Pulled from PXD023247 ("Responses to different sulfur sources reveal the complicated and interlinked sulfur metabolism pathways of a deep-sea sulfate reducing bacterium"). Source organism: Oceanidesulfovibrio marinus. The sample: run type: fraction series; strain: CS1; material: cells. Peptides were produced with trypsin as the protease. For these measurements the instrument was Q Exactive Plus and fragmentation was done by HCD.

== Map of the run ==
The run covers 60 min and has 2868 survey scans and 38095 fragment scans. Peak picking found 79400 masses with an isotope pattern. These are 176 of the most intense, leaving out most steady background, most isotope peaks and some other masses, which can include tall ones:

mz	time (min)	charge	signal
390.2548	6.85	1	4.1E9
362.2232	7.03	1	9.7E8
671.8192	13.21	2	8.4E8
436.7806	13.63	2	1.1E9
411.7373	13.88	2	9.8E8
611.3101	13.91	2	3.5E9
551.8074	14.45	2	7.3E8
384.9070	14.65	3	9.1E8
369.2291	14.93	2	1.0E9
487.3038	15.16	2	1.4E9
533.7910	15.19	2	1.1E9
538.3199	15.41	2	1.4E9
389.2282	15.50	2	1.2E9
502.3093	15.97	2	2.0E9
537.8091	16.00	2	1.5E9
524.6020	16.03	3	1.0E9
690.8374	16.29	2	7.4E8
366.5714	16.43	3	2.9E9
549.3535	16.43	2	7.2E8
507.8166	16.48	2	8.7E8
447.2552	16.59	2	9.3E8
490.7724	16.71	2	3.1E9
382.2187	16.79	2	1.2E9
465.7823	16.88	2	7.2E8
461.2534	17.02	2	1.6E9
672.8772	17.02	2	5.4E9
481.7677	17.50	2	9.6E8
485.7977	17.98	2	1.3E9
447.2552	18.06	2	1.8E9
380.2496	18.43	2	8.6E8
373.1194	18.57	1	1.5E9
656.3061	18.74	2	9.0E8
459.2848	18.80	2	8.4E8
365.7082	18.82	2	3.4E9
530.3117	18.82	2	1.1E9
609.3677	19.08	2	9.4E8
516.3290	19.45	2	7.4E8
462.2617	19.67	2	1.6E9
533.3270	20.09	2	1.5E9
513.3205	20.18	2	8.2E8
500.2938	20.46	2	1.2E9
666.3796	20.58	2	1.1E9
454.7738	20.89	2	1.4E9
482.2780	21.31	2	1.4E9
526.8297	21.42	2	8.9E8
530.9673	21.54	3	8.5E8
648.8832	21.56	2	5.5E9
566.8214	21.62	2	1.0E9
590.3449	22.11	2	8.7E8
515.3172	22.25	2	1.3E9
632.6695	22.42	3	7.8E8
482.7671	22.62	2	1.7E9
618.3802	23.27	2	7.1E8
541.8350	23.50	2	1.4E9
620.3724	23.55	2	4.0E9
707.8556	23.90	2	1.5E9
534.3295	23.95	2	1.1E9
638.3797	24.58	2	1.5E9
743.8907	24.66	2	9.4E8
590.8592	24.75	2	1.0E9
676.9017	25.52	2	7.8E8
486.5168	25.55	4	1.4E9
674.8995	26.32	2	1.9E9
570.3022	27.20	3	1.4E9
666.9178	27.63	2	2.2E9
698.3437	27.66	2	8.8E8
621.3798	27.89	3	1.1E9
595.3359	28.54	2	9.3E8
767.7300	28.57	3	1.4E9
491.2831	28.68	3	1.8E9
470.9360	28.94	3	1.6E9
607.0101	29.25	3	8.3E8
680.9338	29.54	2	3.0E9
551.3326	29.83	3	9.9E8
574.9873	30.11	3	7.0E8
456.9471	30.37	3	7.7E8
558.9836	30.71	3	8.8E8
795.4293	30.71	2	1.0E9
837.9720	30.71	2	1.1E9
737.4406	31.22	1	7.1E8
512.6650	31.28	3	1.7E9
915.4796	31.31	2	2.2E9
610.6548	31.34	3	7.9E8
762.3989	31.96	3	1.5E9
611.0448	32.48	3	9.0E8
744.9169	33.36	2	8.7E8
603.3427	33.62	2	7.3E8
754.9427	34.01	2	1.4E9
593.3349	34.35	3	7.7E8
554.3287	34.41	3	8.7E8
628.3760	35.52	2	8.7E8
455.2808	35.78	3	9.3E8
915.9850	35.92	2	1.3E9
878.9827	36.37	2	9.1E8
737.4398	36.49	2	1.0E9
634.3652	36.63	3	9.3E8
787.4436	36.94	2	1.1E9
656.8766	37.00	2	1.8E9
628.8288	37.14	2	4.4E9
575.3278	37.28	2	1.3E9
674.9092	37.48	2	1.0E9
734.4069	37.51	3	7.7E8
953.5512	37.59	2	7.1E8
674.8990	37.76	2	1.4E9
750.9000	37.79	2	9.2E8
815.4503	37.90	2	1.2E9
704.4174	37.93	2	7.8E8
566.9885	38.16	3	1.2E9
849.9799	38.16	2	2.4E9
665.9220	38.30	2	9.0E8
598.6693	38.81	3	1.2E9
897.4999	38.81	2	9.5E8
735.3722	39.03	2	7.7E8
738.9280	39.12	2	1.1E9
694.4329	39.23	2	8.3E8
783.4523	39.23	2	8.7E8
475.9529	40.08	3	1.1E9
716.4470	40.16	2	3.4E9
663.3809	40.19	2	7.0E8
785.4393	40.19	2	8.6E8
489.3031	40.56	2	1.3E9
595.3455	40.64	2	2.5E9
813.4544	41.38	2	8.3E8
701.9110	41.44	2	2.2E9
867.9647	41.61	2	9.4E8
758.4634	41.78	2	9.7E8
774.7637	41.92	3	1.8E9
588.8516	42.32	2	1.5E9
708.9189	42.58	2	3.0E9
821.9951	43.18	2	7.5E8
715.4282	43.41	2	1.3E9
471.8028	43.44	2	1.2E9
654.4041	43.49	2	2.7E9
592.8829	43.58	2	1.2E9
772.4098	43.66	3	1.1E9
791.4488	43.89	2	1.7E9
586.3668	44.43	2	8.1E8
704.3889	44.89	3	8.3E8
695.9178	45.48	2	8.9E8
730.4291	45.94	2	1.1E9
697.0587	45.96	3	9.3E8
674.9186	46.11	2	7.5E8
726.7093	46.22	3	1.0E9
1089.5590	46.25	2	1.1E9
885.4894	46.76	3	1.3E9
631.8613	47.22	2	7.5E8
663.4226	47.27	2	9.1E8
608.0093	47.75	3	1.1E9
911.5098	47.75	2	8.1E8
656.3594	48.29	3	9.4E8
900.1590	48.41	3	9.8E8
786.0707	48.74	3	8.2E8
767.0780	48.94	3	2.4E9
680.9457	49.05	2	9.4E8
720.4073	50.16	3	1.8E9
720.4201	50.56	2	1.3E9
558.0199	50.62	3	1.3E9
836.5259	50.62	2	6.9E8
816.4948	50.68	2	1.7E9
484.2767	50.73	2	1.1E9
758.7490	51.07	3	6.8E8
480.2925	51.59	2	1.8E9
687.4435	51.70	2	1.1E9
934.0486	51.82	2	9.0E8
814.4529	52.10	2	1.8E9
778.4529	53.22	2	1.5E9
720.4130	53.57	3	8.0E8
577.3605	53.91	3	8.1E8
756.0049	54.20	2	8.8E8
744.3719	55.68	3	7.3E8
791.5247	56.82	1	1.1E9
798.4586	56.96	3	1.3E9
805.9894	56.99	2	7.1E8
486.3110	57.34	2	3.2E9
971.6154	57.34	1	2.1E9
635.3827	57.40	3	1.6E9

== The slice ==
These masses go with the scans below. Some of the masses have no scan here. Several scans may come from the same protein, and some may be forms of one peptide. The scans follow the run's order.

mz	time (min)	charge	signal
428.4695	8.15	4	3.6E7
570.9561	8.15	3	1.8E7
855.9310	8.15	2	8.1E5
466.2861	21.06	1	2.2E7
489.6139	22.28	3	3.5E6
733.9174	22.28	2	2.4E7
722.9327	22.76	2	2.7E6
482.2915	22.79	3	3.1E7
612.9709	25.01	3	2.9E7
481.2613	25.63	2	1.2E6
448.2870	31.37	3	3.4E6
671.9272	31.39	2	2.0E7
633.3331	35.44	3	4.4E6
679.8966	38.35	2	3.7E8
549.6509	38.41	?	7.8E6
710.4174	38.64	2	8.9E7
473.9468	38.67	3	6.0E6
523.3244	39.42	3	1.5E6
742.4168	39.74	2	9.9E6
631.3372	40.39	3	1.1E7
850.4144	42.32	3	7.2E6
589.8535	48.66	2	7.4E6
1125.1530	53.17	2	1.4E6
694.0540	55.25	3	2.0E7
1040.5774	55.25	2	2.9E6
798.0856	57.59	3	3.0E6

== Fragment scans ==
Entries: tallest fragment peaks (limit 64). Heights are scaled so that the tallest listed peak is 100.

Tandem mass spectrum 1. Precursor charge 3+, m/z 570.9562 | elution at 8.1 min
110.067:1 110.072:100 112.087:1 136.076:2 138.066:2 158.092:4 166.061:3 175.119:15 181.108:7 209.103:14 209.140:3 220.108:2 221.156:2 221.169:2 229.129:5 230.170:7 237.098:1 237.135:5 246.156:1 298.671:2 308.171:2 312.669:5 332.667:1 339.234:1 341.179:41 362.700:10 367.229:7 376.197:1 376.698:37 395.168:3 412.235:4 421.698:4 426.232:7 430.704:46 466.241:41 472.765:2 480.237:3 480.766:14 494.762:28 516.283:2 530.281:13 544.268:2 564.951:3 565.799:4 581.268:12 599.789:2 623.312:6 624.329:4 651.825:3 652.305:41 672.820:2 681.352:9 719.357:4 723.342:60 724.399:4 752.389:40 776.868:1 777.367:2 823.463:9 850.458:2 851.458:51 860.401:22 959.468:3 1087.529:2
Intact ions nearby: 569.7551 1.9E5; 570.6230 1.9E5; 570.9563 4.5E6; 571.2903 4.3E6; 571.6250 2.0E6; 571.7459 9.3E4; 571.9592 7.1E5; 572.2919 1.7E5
Fragment matches:
  175.119 y1
  246.156 y2
  466.241 y4
  581.268 y5
  652.305 y6
  723.342 y7
  860.401 y8
  430.704 y8++
  959.468 y9
  480.237 y9++
  1087.529 y11
  544.268 y11++
  672.820 y13++
  367.229 b1
  624.329 b3
  312.669 b3++
  681.352 b4
  341.179 b4++
  752.389 b5
  376.698 b5++
  851.458 b6
  426.232 b6++
  494.762 b7++
  530.281 b8++
  565.799 b9++
  623.312 b10++
  651.825 b11++
  158.092 y1-NH3
  229.129 y2-NH3
  421.698 y8-H2O++
  599.789 y12-NH3++
  332.667 b4-NH3++
  339.234 a1
  724.399 a5
  823.463 a6
  564.951 precursor-H2O+++
  181.108 internal HA-CO
  209.103 internal HA
  209.140 internal VH-CO
  237.135 internal VH
  308.171 internal AVH
  395.168 internal HAAD
  110.072 imm H
  112.087 imm R-NH3
  136.076 imm Y
  230.170 tag ion
Match: (tmt)-HEQGAVHAADGYAR
Chance of being right: 99%
Also possible: -
From: Acetolactate synthase (ilvB, A0A6P1ZJL3)

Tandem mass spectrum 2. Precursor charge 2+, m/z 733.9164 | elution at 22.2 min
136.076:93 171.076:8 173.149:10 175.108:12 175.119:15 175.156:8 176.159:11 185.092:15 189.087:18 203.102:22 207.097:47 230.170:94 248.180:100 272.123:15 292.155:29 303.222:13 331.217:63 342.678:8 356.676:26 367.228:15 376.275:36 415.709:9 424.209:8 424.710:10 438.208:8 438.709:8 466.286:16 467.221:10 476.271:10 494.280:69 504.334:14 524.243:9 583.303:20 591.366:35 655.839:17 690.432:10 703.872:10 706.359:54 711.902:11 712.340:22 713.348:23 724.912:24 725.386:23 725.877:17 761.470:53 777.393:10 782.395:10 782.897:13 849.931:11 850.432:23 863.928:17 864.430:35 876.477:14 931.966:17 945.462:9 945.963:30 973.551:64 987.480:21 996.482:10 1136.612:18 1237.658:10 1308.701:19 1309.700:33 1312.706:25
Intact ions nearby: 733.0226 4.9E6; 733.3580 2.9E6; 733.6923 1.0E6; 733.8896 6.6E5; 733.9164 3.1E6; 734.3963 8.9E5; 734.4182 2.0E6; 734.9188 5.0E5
Fragment matches:
  376.275 y1
  504.334 y2
  591.366 y3
  690.432 y4
  761.470 y5
  973.551 y7
  1136.612 y8
  331.217 b1
  494.280 b2
  706.359 b4
  777.393 b5
  476.271 b2-H2O
  303.222 a1
  466.286 a2
  724.912 precursor-H2O++
  136.076 imm Y
  230.170 tag ion
Match: (tmt)-TYPDAVSQK(tmt)
Chance of being right: 99%
Also possible: -
From: Biotin--protein ligase (E8L03_17280, A0ABX6NIS3)

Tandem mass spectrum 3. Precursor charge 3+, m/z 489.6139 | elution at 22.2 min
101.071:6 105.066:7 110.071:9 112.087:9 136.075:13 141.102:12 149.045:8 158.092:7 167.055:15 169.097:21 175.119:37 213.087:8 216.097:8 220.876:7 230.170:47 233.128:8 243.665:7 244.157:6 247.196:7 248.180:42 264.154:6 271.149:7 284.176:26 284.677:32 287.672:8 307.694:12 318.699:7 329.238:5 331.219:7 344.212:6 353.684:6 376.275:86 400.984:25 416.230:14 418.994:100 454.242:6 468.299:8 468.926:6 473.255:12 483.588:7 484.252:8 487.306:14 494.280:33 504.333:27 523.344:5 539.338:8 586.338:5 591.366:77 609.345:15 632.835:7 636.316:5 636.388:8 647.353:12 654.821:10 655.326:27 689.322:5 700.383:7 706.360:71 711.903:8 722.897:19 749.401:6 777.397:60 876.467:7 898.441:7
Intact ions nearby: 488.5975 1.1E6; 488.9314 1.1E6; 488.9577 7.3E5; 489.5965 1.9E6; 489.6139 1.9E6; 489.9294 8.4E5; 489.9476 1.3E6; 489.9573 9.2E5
The same neutral mass as scan 2, at another charge and at about the same time. Shared peaks include scan 2's b1, b2, b4, b5, y1, y2 and y3.
Fragment matches:
  376.275 y1
  504.333 y2
  591.366 y3
  331.219 b1
  494.280 b2
  706.360 b4
  777.397 b5
  876.467 b6
  487.306 y2-NH3
  244.157 y2-NH3++
  287.672 y3-NH3++
  749.401 a5
  101.071 imm Q
  136.075 imm Y
  230.170 tag ion
Match: (tmt)-TYPDAVSQK(tmt)
Chance of being right: 99%
Also possible: -
From: Biotin--protein ligase (E8L03_17280, A0ABX6NIS3)

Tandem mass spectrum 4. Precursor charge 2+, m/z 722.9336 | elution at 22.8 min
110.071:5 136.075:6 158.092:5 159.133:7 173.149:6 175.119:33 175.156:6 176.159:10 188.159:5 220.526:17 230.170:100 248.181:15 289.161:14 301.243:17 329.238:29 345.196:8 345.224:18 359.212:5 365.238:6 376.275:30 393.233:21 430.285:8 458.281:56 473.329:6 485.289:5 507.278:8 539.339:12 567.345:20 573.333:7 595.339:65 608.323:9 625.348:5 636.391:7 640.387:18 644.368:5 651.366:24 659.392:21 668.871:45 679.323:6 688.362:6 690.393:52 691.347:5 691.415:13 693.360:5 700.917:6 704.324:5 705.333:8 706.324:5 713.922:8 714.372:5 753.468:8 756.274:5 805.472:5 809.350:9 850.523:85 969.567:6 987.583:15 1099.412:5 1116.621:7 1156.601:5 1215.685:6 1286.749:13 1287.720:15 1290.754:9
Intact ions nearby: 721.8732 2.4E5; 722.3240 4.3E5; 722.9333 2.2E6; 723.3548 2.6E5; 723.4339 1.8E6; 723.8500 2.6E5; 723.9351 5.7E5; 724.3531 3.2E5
Fragment matches:
  376.275 y1
  539.339 y2
  640.387 y3
  753.468 y4
  850.523 y5
  987.583 y6
  1116.621 y7
  329.238 b1
  458.281 b2
  595.339 b3
  805.472 b5
  969.567 y6-H2O
  485.289 y6-H2O++
  301.243 a1
  430.285 a2
  567.345 a3
  713.922 precursor-H2O++
  110.071 imm H
  136.075 imm Y
  230.170 tag ion
Match: (tmt)-VEHPLTYK(tmt)
Chance of being right: 99%
Also possible: -
From: Acetolactate synthase (ilvB, A0A6P1ZJL3)

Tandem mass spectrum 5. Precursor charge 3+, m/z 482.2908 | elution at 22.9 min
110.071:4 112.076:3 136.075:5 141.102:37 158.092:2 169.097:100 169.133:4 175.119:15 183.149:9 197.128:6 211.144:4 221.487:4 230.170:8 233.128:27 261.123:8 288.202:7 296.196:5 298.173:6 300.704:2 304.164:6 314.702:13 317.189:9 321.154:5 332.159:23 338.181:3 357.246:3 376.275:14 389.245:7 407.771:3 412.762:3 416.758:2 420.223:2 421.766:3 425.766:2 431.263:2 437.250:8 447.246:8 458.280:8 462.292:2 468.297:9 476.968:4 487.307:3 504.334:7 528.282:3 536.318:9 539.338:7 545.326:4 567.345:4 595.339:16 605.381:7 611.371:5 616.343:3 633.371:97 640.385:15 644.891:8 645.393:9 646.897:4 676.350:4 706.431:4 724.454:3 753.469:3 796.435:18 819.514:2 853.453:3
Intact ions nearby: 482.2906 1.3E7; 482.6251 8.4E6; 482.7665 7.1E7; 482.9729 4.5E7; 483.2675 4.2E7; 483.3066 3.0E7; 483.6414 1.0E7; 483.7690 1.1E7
The same neutral mass as scan 4, at another charge and at about the same time. Recurring here: scan 4's b2, b3, y1, y2, y3 and y4.
Fragment matches:
  376.275 y1
  539.338 y2
  640.385 y3
  753.469 y4
  425.766 y5++
  458.280 b2
  595.339 b3
  298.173 b3++
  416.758 y5-H2O++
  567.345 a3
  110.071 imm H
  136.075 imm Y
  230.170 tag ion
Match: (tmt)-VEHPLTYK(tmt)
Chance of being right: 90%
Also possible: -
From: Acetolactate synthase (ilvB, A0A6P1ZJL3)

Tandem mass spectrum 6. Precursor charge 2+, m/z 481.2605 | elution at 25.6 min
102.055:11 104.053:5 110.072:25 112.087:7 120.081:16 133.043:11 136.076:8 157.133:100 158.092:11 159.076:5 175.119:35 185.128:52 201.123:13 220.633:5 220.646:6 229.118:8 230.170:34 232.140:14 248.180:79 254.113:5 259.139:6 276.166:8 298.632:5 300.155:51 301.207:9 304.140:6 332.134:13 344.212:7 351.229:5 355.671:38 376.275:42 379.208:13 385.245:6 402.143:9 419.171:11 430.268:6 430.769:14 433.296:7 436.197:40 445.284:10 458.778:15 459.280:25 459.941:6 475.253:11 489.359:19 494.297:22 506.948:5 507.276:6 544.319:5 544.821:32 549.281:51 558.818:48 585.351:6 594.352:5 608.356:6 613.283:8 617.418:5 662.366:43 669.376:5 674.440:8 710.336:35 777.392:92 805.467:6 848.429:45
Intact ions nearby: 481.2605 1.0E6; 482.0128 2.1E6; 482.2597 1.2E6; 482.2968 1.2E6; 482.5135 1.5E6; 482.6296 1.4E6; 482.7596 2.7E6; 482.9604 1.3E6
Fragment matches:
  175.119 y1
  276.166 y2
  436.197 y3
  549.281 y4
  662.366 y5
  777.392 y6
  848.429 y7
  185.128 b2
  300.155 b3
  158.092 y1-NH3
  259.139 y2-NH3
  419.171 y3-NH3
  157.133 a2
  201.123 internal DL-CO
  229.118 internal DL
  112.087 imm R-NH3
  133.043 imm C(cam)
Match: LADLLC(cam)TR
Chance of being right: 99%
Also possible: -
From: Ribonuclease II (DQK91_04835, A0A6P1ZNT8)

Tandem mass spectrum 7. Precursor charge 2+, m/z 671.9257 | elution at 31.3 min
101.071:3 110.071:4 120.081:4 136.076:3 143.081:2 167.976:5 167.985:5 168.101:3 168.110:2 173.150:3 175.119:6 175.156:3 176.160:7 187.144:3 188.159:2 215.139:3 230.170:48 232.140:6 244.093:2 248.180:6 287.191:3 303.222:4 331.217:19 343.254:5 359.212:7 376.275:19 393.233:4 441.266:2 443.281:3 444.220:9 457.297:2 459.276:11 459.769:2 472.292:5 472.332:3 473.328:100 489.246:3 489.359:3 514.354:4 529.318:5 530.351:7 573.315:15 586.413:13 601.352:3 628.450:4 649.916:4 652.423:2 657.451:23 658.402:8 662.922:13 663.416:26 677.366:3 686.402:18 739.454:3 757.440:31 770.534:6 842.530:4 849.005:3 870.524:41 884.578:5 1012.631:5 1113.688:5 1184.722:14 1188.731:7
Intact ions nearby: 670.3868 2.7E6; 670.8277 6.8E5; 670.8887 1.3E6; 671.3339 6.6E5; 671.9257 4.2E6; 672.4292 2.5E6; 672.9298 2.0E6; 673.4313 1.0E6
Fragment matches:
  376.275 y1
  473.328 y2
  586.413 y3
  657.451 y4
  770.534 y5
  884.578 y6
  1012.631 y7
  331.217 b1
  459.276 b2
  573.315 b3
  686.402 b4
  757.440 b5
  870.524 b6
  441.266 b2-H2O
  303.222 a1
  842.530 a6
  662.922 precursor-H2O++
  663.416 precursor-NH3++
  101.071 imm Q
  230.170 tag ion
Match: (tmt)-TQNIALPK(tmt)
Chance of being right: 99%
Also possible: -
From: Ribonuclease II (DQK91_04835, A0A6P1ZNT8)

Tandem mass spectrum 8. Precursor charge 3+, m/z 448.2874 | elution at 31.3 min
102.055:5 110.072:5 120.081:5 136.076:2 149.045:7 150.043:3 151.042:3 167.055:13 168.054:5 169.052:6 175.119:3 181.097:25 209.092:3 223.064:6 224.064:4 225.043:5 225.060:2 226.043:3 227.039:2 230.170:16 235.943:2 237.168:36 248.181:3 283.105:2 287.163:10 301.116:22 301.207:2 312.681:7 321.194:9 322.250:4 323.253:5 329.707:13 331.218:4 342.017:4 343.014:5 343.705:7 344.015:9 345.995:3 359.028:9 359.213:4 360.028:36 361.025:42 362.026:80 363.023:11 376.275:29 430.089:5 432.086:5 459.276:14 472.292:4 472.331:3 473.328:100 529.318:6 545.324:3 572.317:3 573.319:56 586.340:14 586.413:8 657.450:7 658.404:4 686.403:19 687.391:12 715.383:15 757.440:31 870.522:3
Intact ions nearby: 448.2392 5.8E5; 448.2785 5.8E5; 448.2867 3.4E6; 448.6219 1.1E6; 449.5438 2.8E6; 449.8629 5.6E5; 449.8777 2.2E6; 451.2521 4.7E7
The same neutral mass as scan 7, at another charge and at about the same time. Recurring here: that scan's b3, b4, b5, b6, y1, y2, y3 and y4.
Fragment matches:
  376.275 y1
  473.328 y2
  237.168 y2++
  586.413 y3
  657.450 y4
  331.218 b1
  459.276 b2
  573.319 b3
  686.403 b4
  757.440 b5
  870.522 b6
  545.324 a3
  658.404 a4
  230.170 tag ion
Match: (tmt)-TQNIALPK(tmt)
Chance of being right: 99%
Also possible: -
From: Ribonuclease II (DQK91_04835, A0A6P1ZNT8)

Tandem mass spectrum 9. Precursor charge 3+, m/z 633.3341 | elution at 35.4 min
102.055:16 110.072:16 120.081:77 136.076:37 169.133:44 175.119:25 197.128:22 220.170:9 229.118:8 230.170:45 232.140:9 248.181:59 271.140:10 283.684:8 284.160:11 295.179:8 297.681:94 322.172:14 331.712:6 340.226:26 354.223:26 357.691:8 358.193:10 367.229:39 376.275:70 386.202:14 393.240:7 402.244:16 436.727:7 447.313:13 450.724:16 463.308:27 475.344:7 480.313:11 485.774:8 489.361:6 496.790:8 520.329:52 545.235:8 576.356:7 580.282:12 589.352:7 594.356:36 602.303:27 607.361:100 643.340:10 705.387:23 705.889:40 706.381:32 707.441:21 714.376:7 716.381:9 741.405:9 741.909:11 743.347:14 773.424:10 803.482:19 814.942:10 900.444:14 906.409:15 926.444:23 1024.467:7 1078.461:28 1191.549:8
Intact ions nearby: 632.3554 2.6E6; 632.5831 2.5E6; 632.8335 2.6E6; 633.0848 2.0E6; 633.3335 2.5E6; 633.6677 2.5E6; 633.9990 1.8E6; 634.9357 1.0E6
Fragment matches:
  175.119 y1
  580.282 y4
  743.347 y5
  906.409 y6
  1078.461 y8
  1191.549 y9
  367.229 b1
  480.313 b2
  594.356 b3
  297.681 b3++
  707.441 b4
  354.223 b4++
  496.790 b7++
  110.072 imm H
  136.076 imm Y
  230.170 tag ion
Match: (tmt)-HINILGDYYNYQR
Chance of being right: 99%
Also possible: -
From: Copper resistance system multicopper oxidase (E8L03_02415, A0ABX6NDL7)

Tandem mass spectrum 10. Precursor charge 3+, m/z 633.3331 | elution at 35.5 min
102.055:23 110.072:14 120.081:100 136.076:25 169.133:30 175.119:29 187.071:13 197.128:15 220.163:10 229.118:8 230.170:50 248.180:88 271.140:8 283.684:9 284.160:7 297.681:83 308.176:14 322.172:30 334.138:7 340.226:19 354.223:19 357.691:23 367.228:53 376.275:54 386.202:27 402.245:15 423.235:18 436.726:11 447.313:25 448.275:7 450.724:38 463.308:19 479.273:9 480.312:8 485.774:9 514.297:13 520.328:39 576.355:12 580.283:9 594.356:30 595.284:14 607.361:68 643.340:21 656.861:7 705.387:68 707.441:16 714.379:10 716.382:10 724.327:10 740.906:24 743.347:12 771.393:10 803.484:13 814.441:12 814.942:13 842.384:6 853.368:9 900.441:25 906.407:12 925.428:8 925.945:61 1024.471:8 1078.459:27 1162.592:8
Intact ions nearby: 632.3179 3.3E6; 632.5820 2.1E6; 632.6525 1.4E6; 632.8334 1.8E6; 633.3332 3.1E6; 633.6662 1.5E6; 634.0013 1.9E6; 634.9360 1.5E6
Same precursor as scan 9 and at about the same time. Shared peaks include that scan's b3++, b4, b4++, y1, y4, y5, y6 and y8.
Fragment matches:
  175.119 y1
  580.283 y4
  743.347 y5
  906.407 y6
  1078.459 y8
  367.228 b1
  480.312 b2
  594.356 b3
  297.681 b3++
  707.441 b4
  354.223 b4++
  110.072 imm H
  136.076 imm Y
  230.170 tag ion
Match: (tmt)-HINILGDYYNYQR
Chance of being right: 99%
Also possible: -
From: Copper resistance system multicopper oxidase (E8L03_02415, A0ABX6NDL7)

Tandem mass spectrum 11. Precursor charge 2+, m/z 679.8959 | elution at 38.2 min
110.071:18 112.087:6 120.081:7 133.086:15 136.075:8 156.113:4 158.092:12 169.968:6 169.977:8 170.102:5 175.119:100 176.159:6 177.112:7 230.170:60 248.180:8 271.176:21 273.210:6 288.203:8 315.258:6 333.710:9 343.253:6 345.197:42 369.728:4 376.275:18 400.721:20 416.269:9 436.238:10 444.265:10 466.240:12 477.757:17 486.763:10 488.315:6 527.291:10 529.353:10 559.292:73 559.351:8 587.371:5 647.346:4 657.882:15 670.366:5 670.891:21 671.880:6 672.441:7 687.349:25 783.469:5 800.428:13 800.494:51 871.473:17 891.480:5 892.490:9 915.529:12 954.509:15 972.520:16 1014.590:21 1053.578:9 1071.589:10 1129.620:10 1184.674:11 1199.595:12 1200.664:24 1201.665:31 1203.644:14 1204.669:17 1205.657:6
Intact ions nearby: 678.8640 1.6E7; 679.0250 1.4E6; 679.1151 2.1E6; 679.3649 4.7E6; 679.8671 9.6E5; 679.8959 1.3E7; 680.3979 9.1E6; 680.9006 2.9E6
Fragment matches:
  175.119 y1
  288.203 y2
  488.315 y4
  559.351 y5
  672.441 y6
  800.494 y7
  915.529 y8
  1014.590 y9
  345.197 b1
  444.265 b2
  559.292 b3
  687.349 b4
  800.428 b5
  871.473 b6
  972.520 b7
  1071.589 b8
  1184.674 b9
  158.092 y1-NH3
  271.176 y2-NH3
  783.469 y7-NH3
  954.509 b7-H2O
  1053.578 b8-H2O
  416.269 a2
  670.891 precursor-H2O++
  112.087 imm R-NH3
  230.170 tag ion
Match: (tmt)-DVDQLATVIR
Chance of being right: 99%
Also possible: -
From: Acetolactate synthase (ilvB, A0A6P1ZJL3)

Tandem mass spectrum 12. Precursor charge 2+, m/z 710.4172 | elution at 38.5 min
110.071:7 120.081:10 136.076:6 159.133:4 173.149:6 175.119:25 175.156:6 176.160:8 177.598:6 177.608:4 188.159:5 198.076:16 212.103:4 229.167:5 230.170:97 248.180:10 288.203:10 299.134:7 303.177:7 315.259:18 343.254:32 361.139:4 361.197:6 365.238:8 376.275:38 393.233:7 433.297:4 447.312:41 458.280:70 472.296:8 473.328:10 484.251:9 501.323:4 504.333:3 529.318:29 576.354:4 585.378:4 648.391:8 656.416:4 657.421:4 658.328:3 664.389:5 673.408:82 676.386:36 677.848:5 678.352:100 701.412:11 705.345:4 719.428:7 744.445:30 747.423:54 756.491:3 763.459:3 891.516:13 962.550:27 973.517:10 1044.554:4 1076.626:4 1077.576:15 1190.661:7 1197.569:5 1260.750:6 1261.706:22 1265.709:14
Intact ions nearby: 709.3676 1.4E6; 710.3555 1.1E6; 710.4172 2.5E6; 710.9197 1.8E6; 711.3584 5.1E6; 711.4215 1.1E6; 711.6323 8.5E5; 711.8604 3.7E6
Fragment matches:
  376.275 y1
  447.312 y2
  576.354 y3
  673.408 y4
  744.445 y5
  891.516 y6
  962.550 y7
  1077.576 y8
  343.254 b1
  458.280 b2
  529.318 b3
  676.386 b4
  747.423 b5
  973.517 b7
  1044.554 b8
  315.259 a1
  501.323 a3
  648.391 a4
  719.428 a5
  701.412 precursor-H2O++
  120.081 imm F
  230.170 tag ion
Match: (tmt)-LDAFAPEAK(tmt)
Chance of being right: 99%
Also possible: -
From: Acetolactate synthase (ilvB, A0A6P1ZJL3)

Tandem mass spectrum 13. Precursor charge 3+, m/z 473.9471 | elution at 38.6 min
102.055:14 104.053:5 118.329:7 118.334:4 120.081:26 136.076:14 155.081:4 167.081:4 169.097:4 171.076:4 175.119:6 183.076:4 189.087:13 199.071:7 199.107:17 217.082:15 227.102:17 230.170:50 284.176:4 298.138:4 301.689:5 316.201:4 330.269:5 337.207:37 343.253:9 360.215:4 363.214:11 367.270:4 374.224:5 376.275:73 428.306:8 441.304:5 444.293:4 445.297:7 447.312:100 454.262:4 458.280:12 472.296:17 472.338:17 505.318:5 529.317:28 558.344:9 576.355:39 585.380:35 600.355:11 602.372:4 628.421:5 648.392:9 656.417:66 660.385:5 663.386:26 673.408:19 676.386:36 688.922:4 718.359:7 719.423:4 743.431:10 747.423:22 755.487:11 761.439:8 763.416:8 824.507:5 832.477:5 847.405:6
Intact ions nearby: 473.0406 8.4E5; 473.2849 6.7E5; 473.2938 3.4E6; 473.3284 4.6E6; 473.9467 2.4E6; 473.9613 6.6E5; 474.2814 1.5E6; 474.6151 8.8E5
The same neutral mass as scan 12, in a different charge state and at about the same time. Shared peaks include that scan's b2, b3, b4, b5, y1, y2, y3 and y4.
Fragment matches:
  376.275 y1
  447.312 y2
  576.355 y3
  673.408 y4
  337.207 y4++
  343.253 b1
  458.280 b2
  529.317 b3
  676.386 b4
  747.423 b5
  558.344 y3-H2O
  648.392 a4
  719.423 a5
  169.097 internal AP
  199.107 internal PE-CO
  227.102 internal PE
  298.138 internal APE
  102.055 imm E
  120.081 imm F
  230.170 tag ion
Match: (tmt)-LDAFAPEAK(tmt)
Chance of being right: 99%
Also possible: -
From: Acetolactate synthase (ilvB, A0A6P1ZJL3)

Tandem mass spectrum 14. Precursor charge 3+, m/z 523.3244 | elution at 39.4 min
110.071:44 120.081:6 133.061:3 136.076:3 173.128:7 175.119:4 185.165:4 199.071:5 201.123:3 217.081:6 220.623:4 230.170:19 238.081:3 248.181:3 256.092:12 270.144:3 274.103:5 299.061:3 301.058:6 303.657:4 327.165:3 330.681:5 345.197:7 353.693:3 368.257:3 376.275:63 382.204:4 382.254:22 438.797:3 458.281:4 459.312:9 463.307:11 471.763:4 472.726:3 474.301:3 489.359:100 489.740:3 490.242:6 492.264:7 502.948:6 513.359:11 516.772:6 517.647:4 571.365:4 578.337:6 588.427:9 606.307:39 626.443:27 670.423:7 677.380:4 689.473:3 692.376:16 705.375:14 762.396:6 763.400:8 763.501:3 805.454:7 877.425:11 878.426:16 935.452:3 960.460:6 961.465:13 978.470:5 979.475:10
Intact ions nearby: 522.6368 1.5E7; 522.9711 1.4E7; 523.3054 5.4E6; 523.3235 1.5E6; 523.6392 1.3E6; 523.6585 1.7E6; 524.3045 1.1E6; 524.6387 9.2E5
Fragment matches:
  376.275 y1
  463.307 y2
  578.337 y3
  692.376 y4
  805.454 y5
  471.763 y6++
  513.359 b3
  626.443 b4
  763.501 b5
  382.254 b5++
  438.797 b6++
  517.647 precursor-NH3+++
  110.071 imm H
  230.170 tag ion
Match: (tmt)-LGLLHLNDSK(tmt)
Chance of being right: 99%
Also possible: -
From: Probable endonuclease 4 (nfo, A0ABX6NF91)

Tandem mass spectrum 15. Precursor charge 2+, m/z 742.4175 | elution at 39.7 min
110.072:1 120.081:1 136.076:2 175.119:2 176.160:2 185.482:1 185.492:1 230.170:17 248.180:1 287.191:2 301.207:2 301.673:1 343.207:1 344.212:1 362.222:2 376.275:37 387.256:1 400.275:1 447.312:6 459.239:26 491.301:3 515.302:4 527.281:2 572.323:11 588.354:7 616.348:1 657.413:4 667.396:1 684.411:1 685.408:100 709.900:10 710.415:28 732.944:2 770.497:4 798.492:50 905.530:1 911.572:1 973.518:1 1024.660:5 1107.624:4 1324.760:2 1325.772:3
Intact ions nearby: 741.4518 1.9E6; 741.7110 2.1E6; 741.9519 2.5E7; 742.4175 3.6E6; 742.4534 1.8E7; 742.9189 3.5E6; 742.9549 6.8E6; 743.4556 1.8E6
Fragment matches:
  376.275 y1
  447.312 y2
  301.207 b1
  400.275 b2
  515.302 b3
  657.413 y4-H2O
  905.530 y6-CH4SO
  973.518 b7-CH4SO
  710.415 precursor-CH4SO++
  120.081 imm F
  230.170 tag ion
Match: (tmt)-AVDM(ox)FLDAK(tmt)
Chance of being right: 98%
Also possible: -
From: Acetolactate synthase (ilvB, A0A6P1ZJL3)
Another precursor seems to contribute: (tmt)-GGDLLLPPDK(tmt)/2 at m/z 741.95, with b2 344.212, b3 459.239, y2 491.301, b4 572.323, y3 588.354, b5 685.408, b6 798.492, y6 911.572, y7 1024.660, b9 1107.624

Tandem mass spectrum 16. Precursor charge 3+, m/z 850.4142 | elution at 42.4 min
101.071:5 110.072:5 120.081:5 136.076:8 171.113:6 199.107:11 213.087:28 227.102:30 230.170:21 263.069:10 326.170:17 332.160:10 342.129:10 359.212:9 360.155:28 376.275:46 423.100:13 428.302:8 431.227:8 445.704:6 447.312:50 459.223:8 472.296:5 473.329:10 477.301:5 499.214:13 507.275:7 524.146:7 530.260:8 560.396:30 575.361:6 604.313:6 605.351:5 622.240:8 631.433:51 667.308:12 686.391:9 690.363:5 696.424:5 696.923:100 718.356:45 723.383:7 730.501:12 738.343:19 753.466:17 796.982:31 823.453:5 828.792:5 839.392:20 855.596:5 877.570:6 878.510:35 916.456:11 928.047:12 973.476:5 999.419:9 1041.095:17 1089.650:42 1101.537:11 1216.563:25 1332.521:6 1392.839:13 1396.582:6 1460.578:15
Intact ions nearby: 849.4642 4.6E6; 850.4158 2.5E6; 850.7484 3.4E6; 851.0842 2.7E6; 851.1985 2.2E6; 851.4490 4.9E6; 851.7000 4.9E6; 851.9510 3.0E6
Fragment matches:
  376.275 y1
  447.312 y2
  560.396 y3
  631.433 y4
  730.501 y5
  877.570 y6
  1089.650 y8
  507.275 b2
  667.308 b3
  738.343 b4
  839.392 b5
  999.419 b6
  1332.521 b9
  1460.578 b10
  1396.582 b10-CH4SO
  360.155 internal PDF
  423.100 internal C(cam)M(ox)D
  459.223 internal PDFV
  524.146 internal TC(cam)M(ox)D
  530.260 internal PDFVA
  101.071 imm Q
  120.081 imm F
  136.076 imm Y
  230.170 tag ion
Match: (tmt)-NYC(cam)ATC(cam)M(ox)DAQPDFVALAK(tmt)
Chance of being right: 99%
Also possible: -
From: Acetolactate synthase (ilvB, A0A6P1ZJL3)

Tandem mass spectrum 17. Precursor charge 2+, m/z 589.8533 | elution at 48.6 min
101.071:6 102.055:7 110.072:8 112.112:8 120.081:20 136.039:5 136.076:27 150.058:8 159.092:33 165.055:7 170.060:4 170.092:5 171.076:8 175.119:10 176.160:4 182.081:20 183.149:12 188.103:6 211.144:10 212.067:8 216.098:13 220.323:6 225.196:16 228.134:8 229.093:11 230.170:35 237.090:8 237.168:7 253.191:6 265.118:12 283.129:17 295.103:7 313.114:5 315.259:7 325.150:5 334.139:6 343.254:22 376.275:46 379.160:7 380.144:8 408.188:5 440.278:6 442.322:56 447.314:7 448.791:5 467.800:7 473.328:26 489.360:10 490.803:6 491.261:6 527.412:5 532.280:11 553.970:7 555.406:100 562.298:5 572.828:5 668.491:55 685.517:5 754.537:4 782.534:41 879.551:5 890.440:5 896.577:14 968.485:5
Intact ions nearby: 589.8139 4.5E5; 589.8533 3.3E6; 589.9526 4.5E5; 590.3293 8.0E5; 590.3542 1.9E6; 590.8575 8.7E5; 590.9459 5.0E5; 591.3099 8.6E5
Fragment matches:
  182.081 y1
  283.129 y2
  343.254 b1
  442.322 b2
  555.406 b3
  668.491 b4
  782.534 b5
  896.577 b6
  265.118 y2-H2O
  379.160 y3-H2O
  380.144 y3-NH3
  879.551 b6-NH3
  315.259 a1
  527.412 a3
  754.537 a5
  188.103 internal NT-CO
  216.098 internal NT
  228.134 internal LN
  229.093 internal NN
  136.076 imm Y
  230.170 tag ion
Match: (tmt)-IVILNNTY
Chance of being right: 99%
Also possible: -
From: Acetolactate synthase (ilvB, A0A6P1ZJL3)

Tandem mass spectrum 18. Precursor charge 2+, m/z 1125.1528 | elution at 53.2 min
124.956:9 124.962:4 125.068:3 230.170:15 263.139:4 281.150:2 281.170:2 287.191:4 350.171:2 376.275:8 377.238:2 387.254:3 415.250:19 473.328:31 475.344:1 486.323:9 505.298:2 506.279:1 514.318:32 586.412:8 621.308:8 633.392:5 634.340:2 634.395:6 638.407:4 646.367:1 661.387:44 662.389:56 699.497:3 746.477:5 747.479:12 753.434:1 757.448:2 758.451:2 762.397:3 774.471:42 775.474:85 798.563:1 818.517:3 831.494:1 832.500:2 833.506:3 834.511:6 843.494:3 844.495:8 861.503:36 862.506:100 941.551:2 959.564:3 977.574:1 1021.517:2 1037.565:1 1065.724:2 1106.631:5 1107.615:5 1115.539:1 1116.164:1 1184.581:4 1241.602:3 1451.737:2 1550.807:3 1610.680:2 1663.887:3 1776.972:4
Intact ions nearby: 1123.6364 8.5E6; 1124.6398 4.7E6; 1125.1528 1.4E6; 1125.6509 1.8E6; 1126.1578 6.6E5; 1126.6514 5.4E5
Fragment matches:
  376.275 y1
  473.328 y2
  586.412 y3
  699.497 y4
  798.563 y5
  1065.724 y8
  377.238 b1
  505.298 b2
  634.340 b3
  762.397 b4
  1021.517 b7
  1184.581 b8
  1241.602 b9
  1451.737 b11
  1550.807 b12
  1663.887 b13
  1776.972 b14
  230.170 tag ion
Match: (tmt)-FQEQTGTYGPLVILPK(tmt)
Chance of being right: 90%
Also possible: -
From: Copper resistance system multicopper oxidase (E8L03_02415, A0ABX6NDL7)

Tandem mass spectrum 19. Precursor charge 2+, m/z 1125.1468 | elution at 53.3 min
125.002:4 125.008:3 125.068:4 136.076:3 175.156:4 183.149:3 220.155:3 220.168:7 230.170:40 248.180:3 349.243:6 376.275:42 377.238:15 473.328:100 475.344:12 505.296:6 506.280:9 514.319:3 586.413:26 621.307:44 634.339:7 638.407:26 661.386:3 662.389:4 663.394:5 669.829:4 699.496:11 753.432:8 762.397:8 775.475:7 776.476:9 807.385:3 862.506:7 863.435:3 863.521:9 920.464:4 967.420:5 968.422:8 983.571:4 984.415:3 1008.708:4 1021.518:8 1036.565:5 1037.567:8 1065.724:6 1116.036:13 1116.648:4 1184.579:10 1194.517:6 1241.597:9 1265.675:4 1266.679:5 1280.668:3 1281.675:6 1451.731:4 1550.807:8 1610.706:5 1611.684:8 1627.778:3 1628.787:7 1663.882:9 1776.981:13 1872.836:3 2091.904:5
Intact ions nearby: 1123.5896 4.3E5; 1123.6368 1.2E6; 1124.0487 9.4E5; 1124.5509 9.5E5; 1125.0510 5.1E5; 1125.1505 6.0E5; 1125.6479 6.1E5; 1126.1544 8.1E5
Same precursor as scan 18 and at about the same time. The peaks in common include that scan's b12, b13, b14, y1, y2, y3, y4 and y8.
Fragment matches:
  376.275 y1
  473.328 y2
  586.413 y3
  699.496 y4
  1008.708 y7
  1065.724 y8
  377.238 b1
  505.296 b2
  634.339 b3
  762.397 b4
  863.435 b5
  920.464 b6
  1021.518 b7
  1184.579 b8
  1241.597 b9
  1451.731 b11
  1550.807 b12
  1663.882 b13
  1776.981 b14
  349.243 a1
  1116.648 precursor-NH3++
  136.076 imm Y
  230.170 tag ion
Match: (tmt)-FQEQTGTYGPLVILPK(tmt)
Chance of being right: 90%
Also possible: -
From: Copper resistance system multicopper oxidase (E8L03_02415, A0ABX6NDL7)

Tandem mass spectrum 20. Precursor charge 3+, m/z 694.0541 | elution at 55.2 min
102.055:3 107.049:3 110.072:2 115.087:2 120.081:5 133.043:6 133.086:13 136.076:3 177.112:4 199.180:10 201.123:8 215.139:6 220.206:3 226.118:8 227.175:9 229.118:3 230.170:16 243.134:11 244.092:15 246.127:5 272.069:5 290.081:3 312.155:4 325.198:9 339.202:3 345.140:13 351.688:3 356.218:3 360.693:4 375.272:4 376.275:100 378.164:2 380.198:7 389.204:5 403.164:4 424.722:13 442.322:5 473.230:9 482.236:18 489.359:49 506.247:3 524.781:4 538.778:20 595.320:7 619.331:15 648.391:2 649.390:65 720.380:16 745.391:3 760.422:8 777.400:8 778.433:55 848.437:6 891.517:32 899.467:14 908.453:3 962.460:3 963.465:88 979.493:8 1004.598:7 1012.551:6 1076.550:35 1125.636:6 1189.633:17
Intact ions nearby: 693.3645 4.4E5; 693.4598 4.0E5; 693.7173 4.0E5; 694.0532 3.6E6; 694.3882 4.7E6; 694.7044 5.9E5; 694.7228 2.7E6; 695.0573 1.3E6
Fragment matches:
  376.275 y1
  489.359 y2
  649.390 y3
  325.198 y3++
  778.433 y4
  891.517 y5
  1004.598 y6
  506.247 b2
  619.331 b3
  720.380 b4
  777.400 b5
  848.437 b6
  963.465 b7
  1076.550 b8
  1189.633 b9
  760.422 y4-H2O
  899.467 b7-CH4SO
  1012.551 b8-CH4SO
  1125.636 b9-CH4SO
  199.180 internal IL-CO
  201.123 internal DI-CO
  215.139 internal LT
  227.175 internal IL
  229.118 internal DI
  243.134 internal EL
  244.092 internal GAD
  272.069 internal EC(cam)-H2O
  290.081 internal EC(cam)
  345.140 internal TGAD
  356.218 internal LLE
  403.164 internal LEC(cam)
  102.055 imm E
  133.043 imm C(cam)
  230.170 tag ion
Match: (tmt)-M(ox)ELTGADILLEC(cam)LK(tmt)
Chance of being right: 99%
Also possible: -
From: Acetolactate synthase (ilvB, A0A6P1ZJL3)

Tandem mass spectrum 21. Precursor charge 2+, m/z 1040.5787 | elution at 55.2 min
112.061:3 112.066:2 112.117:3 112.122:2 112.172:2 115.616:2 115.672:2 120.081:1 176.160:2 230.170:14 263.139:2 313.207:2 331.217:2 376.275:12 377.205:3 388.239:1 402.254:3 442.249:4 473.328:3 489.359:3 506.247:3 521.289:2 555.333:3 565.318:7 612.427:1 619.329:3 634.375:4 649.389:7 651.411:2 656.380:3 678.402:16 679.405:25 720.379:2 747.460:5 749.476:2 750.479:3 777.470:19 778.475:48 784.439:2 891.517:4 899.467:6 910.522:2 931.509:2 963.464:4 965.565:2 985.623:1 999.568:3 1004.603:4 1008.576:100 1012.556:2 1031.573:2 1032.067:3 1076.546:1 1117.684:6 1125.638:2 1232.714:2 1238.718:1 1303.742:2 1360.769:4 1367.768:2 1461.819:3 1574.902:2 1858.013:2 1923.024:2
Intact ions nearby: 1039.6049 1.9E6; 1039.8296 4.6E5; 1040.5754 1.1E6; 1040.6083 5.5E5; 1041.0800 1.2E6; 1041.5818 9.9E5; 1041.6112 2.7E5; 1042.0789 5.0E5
Same neutral mass as scan 20, at another charge and at about the same time. The peaks in common include scan 20's b4, b7, b8, y1, y2, y3, y5 and y6.
Fragment matches:
  376.275 y1
  489.359 y2
  649.389 y3
  891.517 y5
  1004.603 y6
  1117.684 y7
  1232.714 y8
  1303.742 y9
  1360.769 y10
  1461.819 y11
  1574.902 y12
  377.205 b1
  506.247 b2
  619.329 b3
  720.379 b4
  963.464 b7
  1076.546 b8
  442.249 b2-CH4SO
  555.333 b3-CH4SO
  656.380 b4-CH4SO
  784.439 b6-CH4SO
  899.467 b7-CH4SO
  1012.556 b8-CH4SO
  1125.638 b9-CH4SO
  1238.718 b10-CH4SO
  1367.768 b11-CH4SO
  1008.576 precursor-CH4SO++
  1031.573 precursor-H2O++
  1032.067 precursor-NH3++
  230.170 tag ion
Match: (tmt)-M(ox)ELTGADILLEC(cam)LK(tmt)
Chance of being right: 99%
Also possible: -
From: Acetolactate synthase (ilvB, A0A6P1ZJL3)

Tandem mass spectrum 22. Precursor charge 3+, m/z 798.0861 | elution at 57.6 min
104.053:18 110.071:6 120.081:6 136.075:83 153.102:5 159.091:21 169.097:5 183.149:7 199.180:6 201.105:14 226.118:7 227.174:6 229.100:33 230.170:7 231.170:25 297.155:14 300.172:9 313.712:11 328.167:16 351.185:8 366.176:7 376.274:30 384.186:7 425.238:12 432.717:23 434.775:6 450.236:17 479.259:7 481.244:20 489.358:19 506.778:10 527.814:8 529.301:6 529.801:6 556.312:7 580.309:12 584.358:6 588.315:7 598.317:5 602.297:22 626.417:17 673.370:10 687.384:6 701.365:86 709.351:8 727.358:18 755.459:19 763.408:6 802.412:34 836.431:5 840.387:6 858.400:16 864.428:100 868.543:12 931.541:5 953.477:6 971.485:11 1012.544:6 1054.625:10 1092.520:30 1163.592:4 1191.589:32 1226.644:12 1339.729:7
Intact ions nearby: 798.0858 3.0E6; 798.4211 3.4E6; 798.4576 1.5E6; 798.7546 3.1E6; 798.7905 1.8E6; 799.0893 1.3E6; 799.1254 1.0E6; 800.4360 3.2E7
Fragment matches:
  231.170 y2
  602.297 b3
  701.365 b4
  864.428 b5
  1092.520 b7
  1191.589 b8
  673.370 a4
  836.431 a5
  1163.592 a8
  226.118 internal PAG
  297.155 internal PAGA
  328.167 internal PMV
  384.186 internal PAGAS
  104.053 imm M
  136.075 imm Y
  230.170 tag ion
Match: (tmt)-EENVYPMVPAGASLTEMLLV
Chance of being right: 90%
Also possible: -
From: Acetolactate synthase (ilvB, A0A6P1ZJL3)
Another precursor seems to contribute: (tmt)-GTAEVDPIVDIWIEHLK(tmt)/3 at m/z 798.46, with y1 376.274, y2 489.358, b4 588.315, y3 626.417, b5 687.384, y4 755.459, b6 802.412, y5 868.543, b8 1012.544, y6 1054.625, b10 1226.644, b11 1339.729

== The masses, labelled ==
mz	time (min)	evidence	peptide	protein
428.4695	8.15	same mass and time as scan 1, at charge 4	(tmt)-HEQGAVHAADGYAR	ilvB
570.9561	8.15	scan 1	(tmt)-HEQGAVHAADGYAR	ilvB
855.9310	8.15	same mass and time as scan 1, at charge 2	(tmt)-HEQGAVHAADGYAR	ilvB
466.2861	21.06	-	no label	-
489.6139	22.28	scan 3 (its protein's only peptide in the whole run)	(tmt)-TYPDAVSQK(tmt)	Biotin--protein ligase (A0ABX6NIS3) (rests on one peptide)
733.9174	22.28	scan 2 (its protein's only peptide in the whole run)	(tmt)-TYPDAVSQK(tmt)	Biotin--protein ligase (A0ABX6NIS3) (rests on one peptide)
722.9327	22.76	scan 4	(tmt)-VEHPLTYK(tmt)	ilvB
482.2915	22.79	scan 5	(tmt)-VEHPLTYK(tmt)	ilvB
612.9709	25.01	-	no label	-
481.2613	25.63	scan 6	LADLLC(cam)TR	Ribonuclease II (A0A6P1ZNT8)
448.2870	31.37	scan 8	(tmt)-TQNIALPK(tmt)	Ribonuclease II (A0A6P1ZNT8)
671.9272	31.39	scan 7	(tmt)-TQNIALPK(tmt)	Ribonuclease II (A0A6P1ZNT8)
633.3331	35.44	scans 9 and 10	(tmt)-HINILGDYYNYQR	Copper resistance system multicopper oxidase (A0ABX6NDL7)
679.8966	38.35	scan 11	(tmt)-DVDQLATVIR	ilvB
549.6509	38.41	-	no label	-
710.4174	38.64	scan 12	(tmt)-LDAFAPEAK(tmt)	ilvB
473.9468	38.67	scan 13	(tmt)-LDAFAPEAK(tmt)	ilvB
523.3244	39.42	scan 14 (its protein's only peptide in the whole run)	(tmt)-LGLLHLNDSK(tmt)	nfo (rests on one peptide)
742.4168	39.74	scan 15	(tmt)-AVDM(ox)FLDAK(tmt)	ilvB
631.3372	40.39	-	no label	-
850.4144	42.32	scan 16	(tmt)-NYC(cam)ATC(cam)M(ox)DAQPDFVALAK(tmt)	ilvB
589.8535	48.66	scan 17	(tmt)-IVILNNTY	ilvB
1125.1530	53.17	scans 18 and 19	(tmt)-FQEQTGTYGPLVILPK(tmt)	Copper resistance system multicopper oxidase (A0ABX6NDL7)
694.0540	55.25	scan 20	(tmt)-M(ox)ELTGADILLEC(cam)LK(tmt)	ilvB
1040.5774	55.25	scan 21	(tmt)-M(ox)ELTGADILLEC(cam)LK(tmt)	ilvB
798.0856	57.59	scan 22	(tmt)-EENVYPMVPAGASLTEMLLV	ilvB

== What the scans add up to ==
- Scans 1, 4, 5, 11, 12, 13, 15, 16, 17, 20, 21 and 22: 9 peptides of Acetolactate synthase (ilvB, A0A6P1ZJL3). These scans cover residues 1-14, 48-61, 132-141, 195-203, 287-295, 356-363, 475-482, 497-514 and 552-571 of its 571 residues.
- Scans 6, 7 and 8: 2 peptides of Ribonuclease II (DQK91_04835, A0A6P1ZNT8). These scans cover residues 211-218 and 522-529 of its 713 residues.
- Scans 9, 10, 18 and 19: 2 peptides of Copper resistance system multicopper oxidase (E8L03_02415, A0ABX6NDL7). These scans cover residues 151-166 and 195-207 of its 589 residues.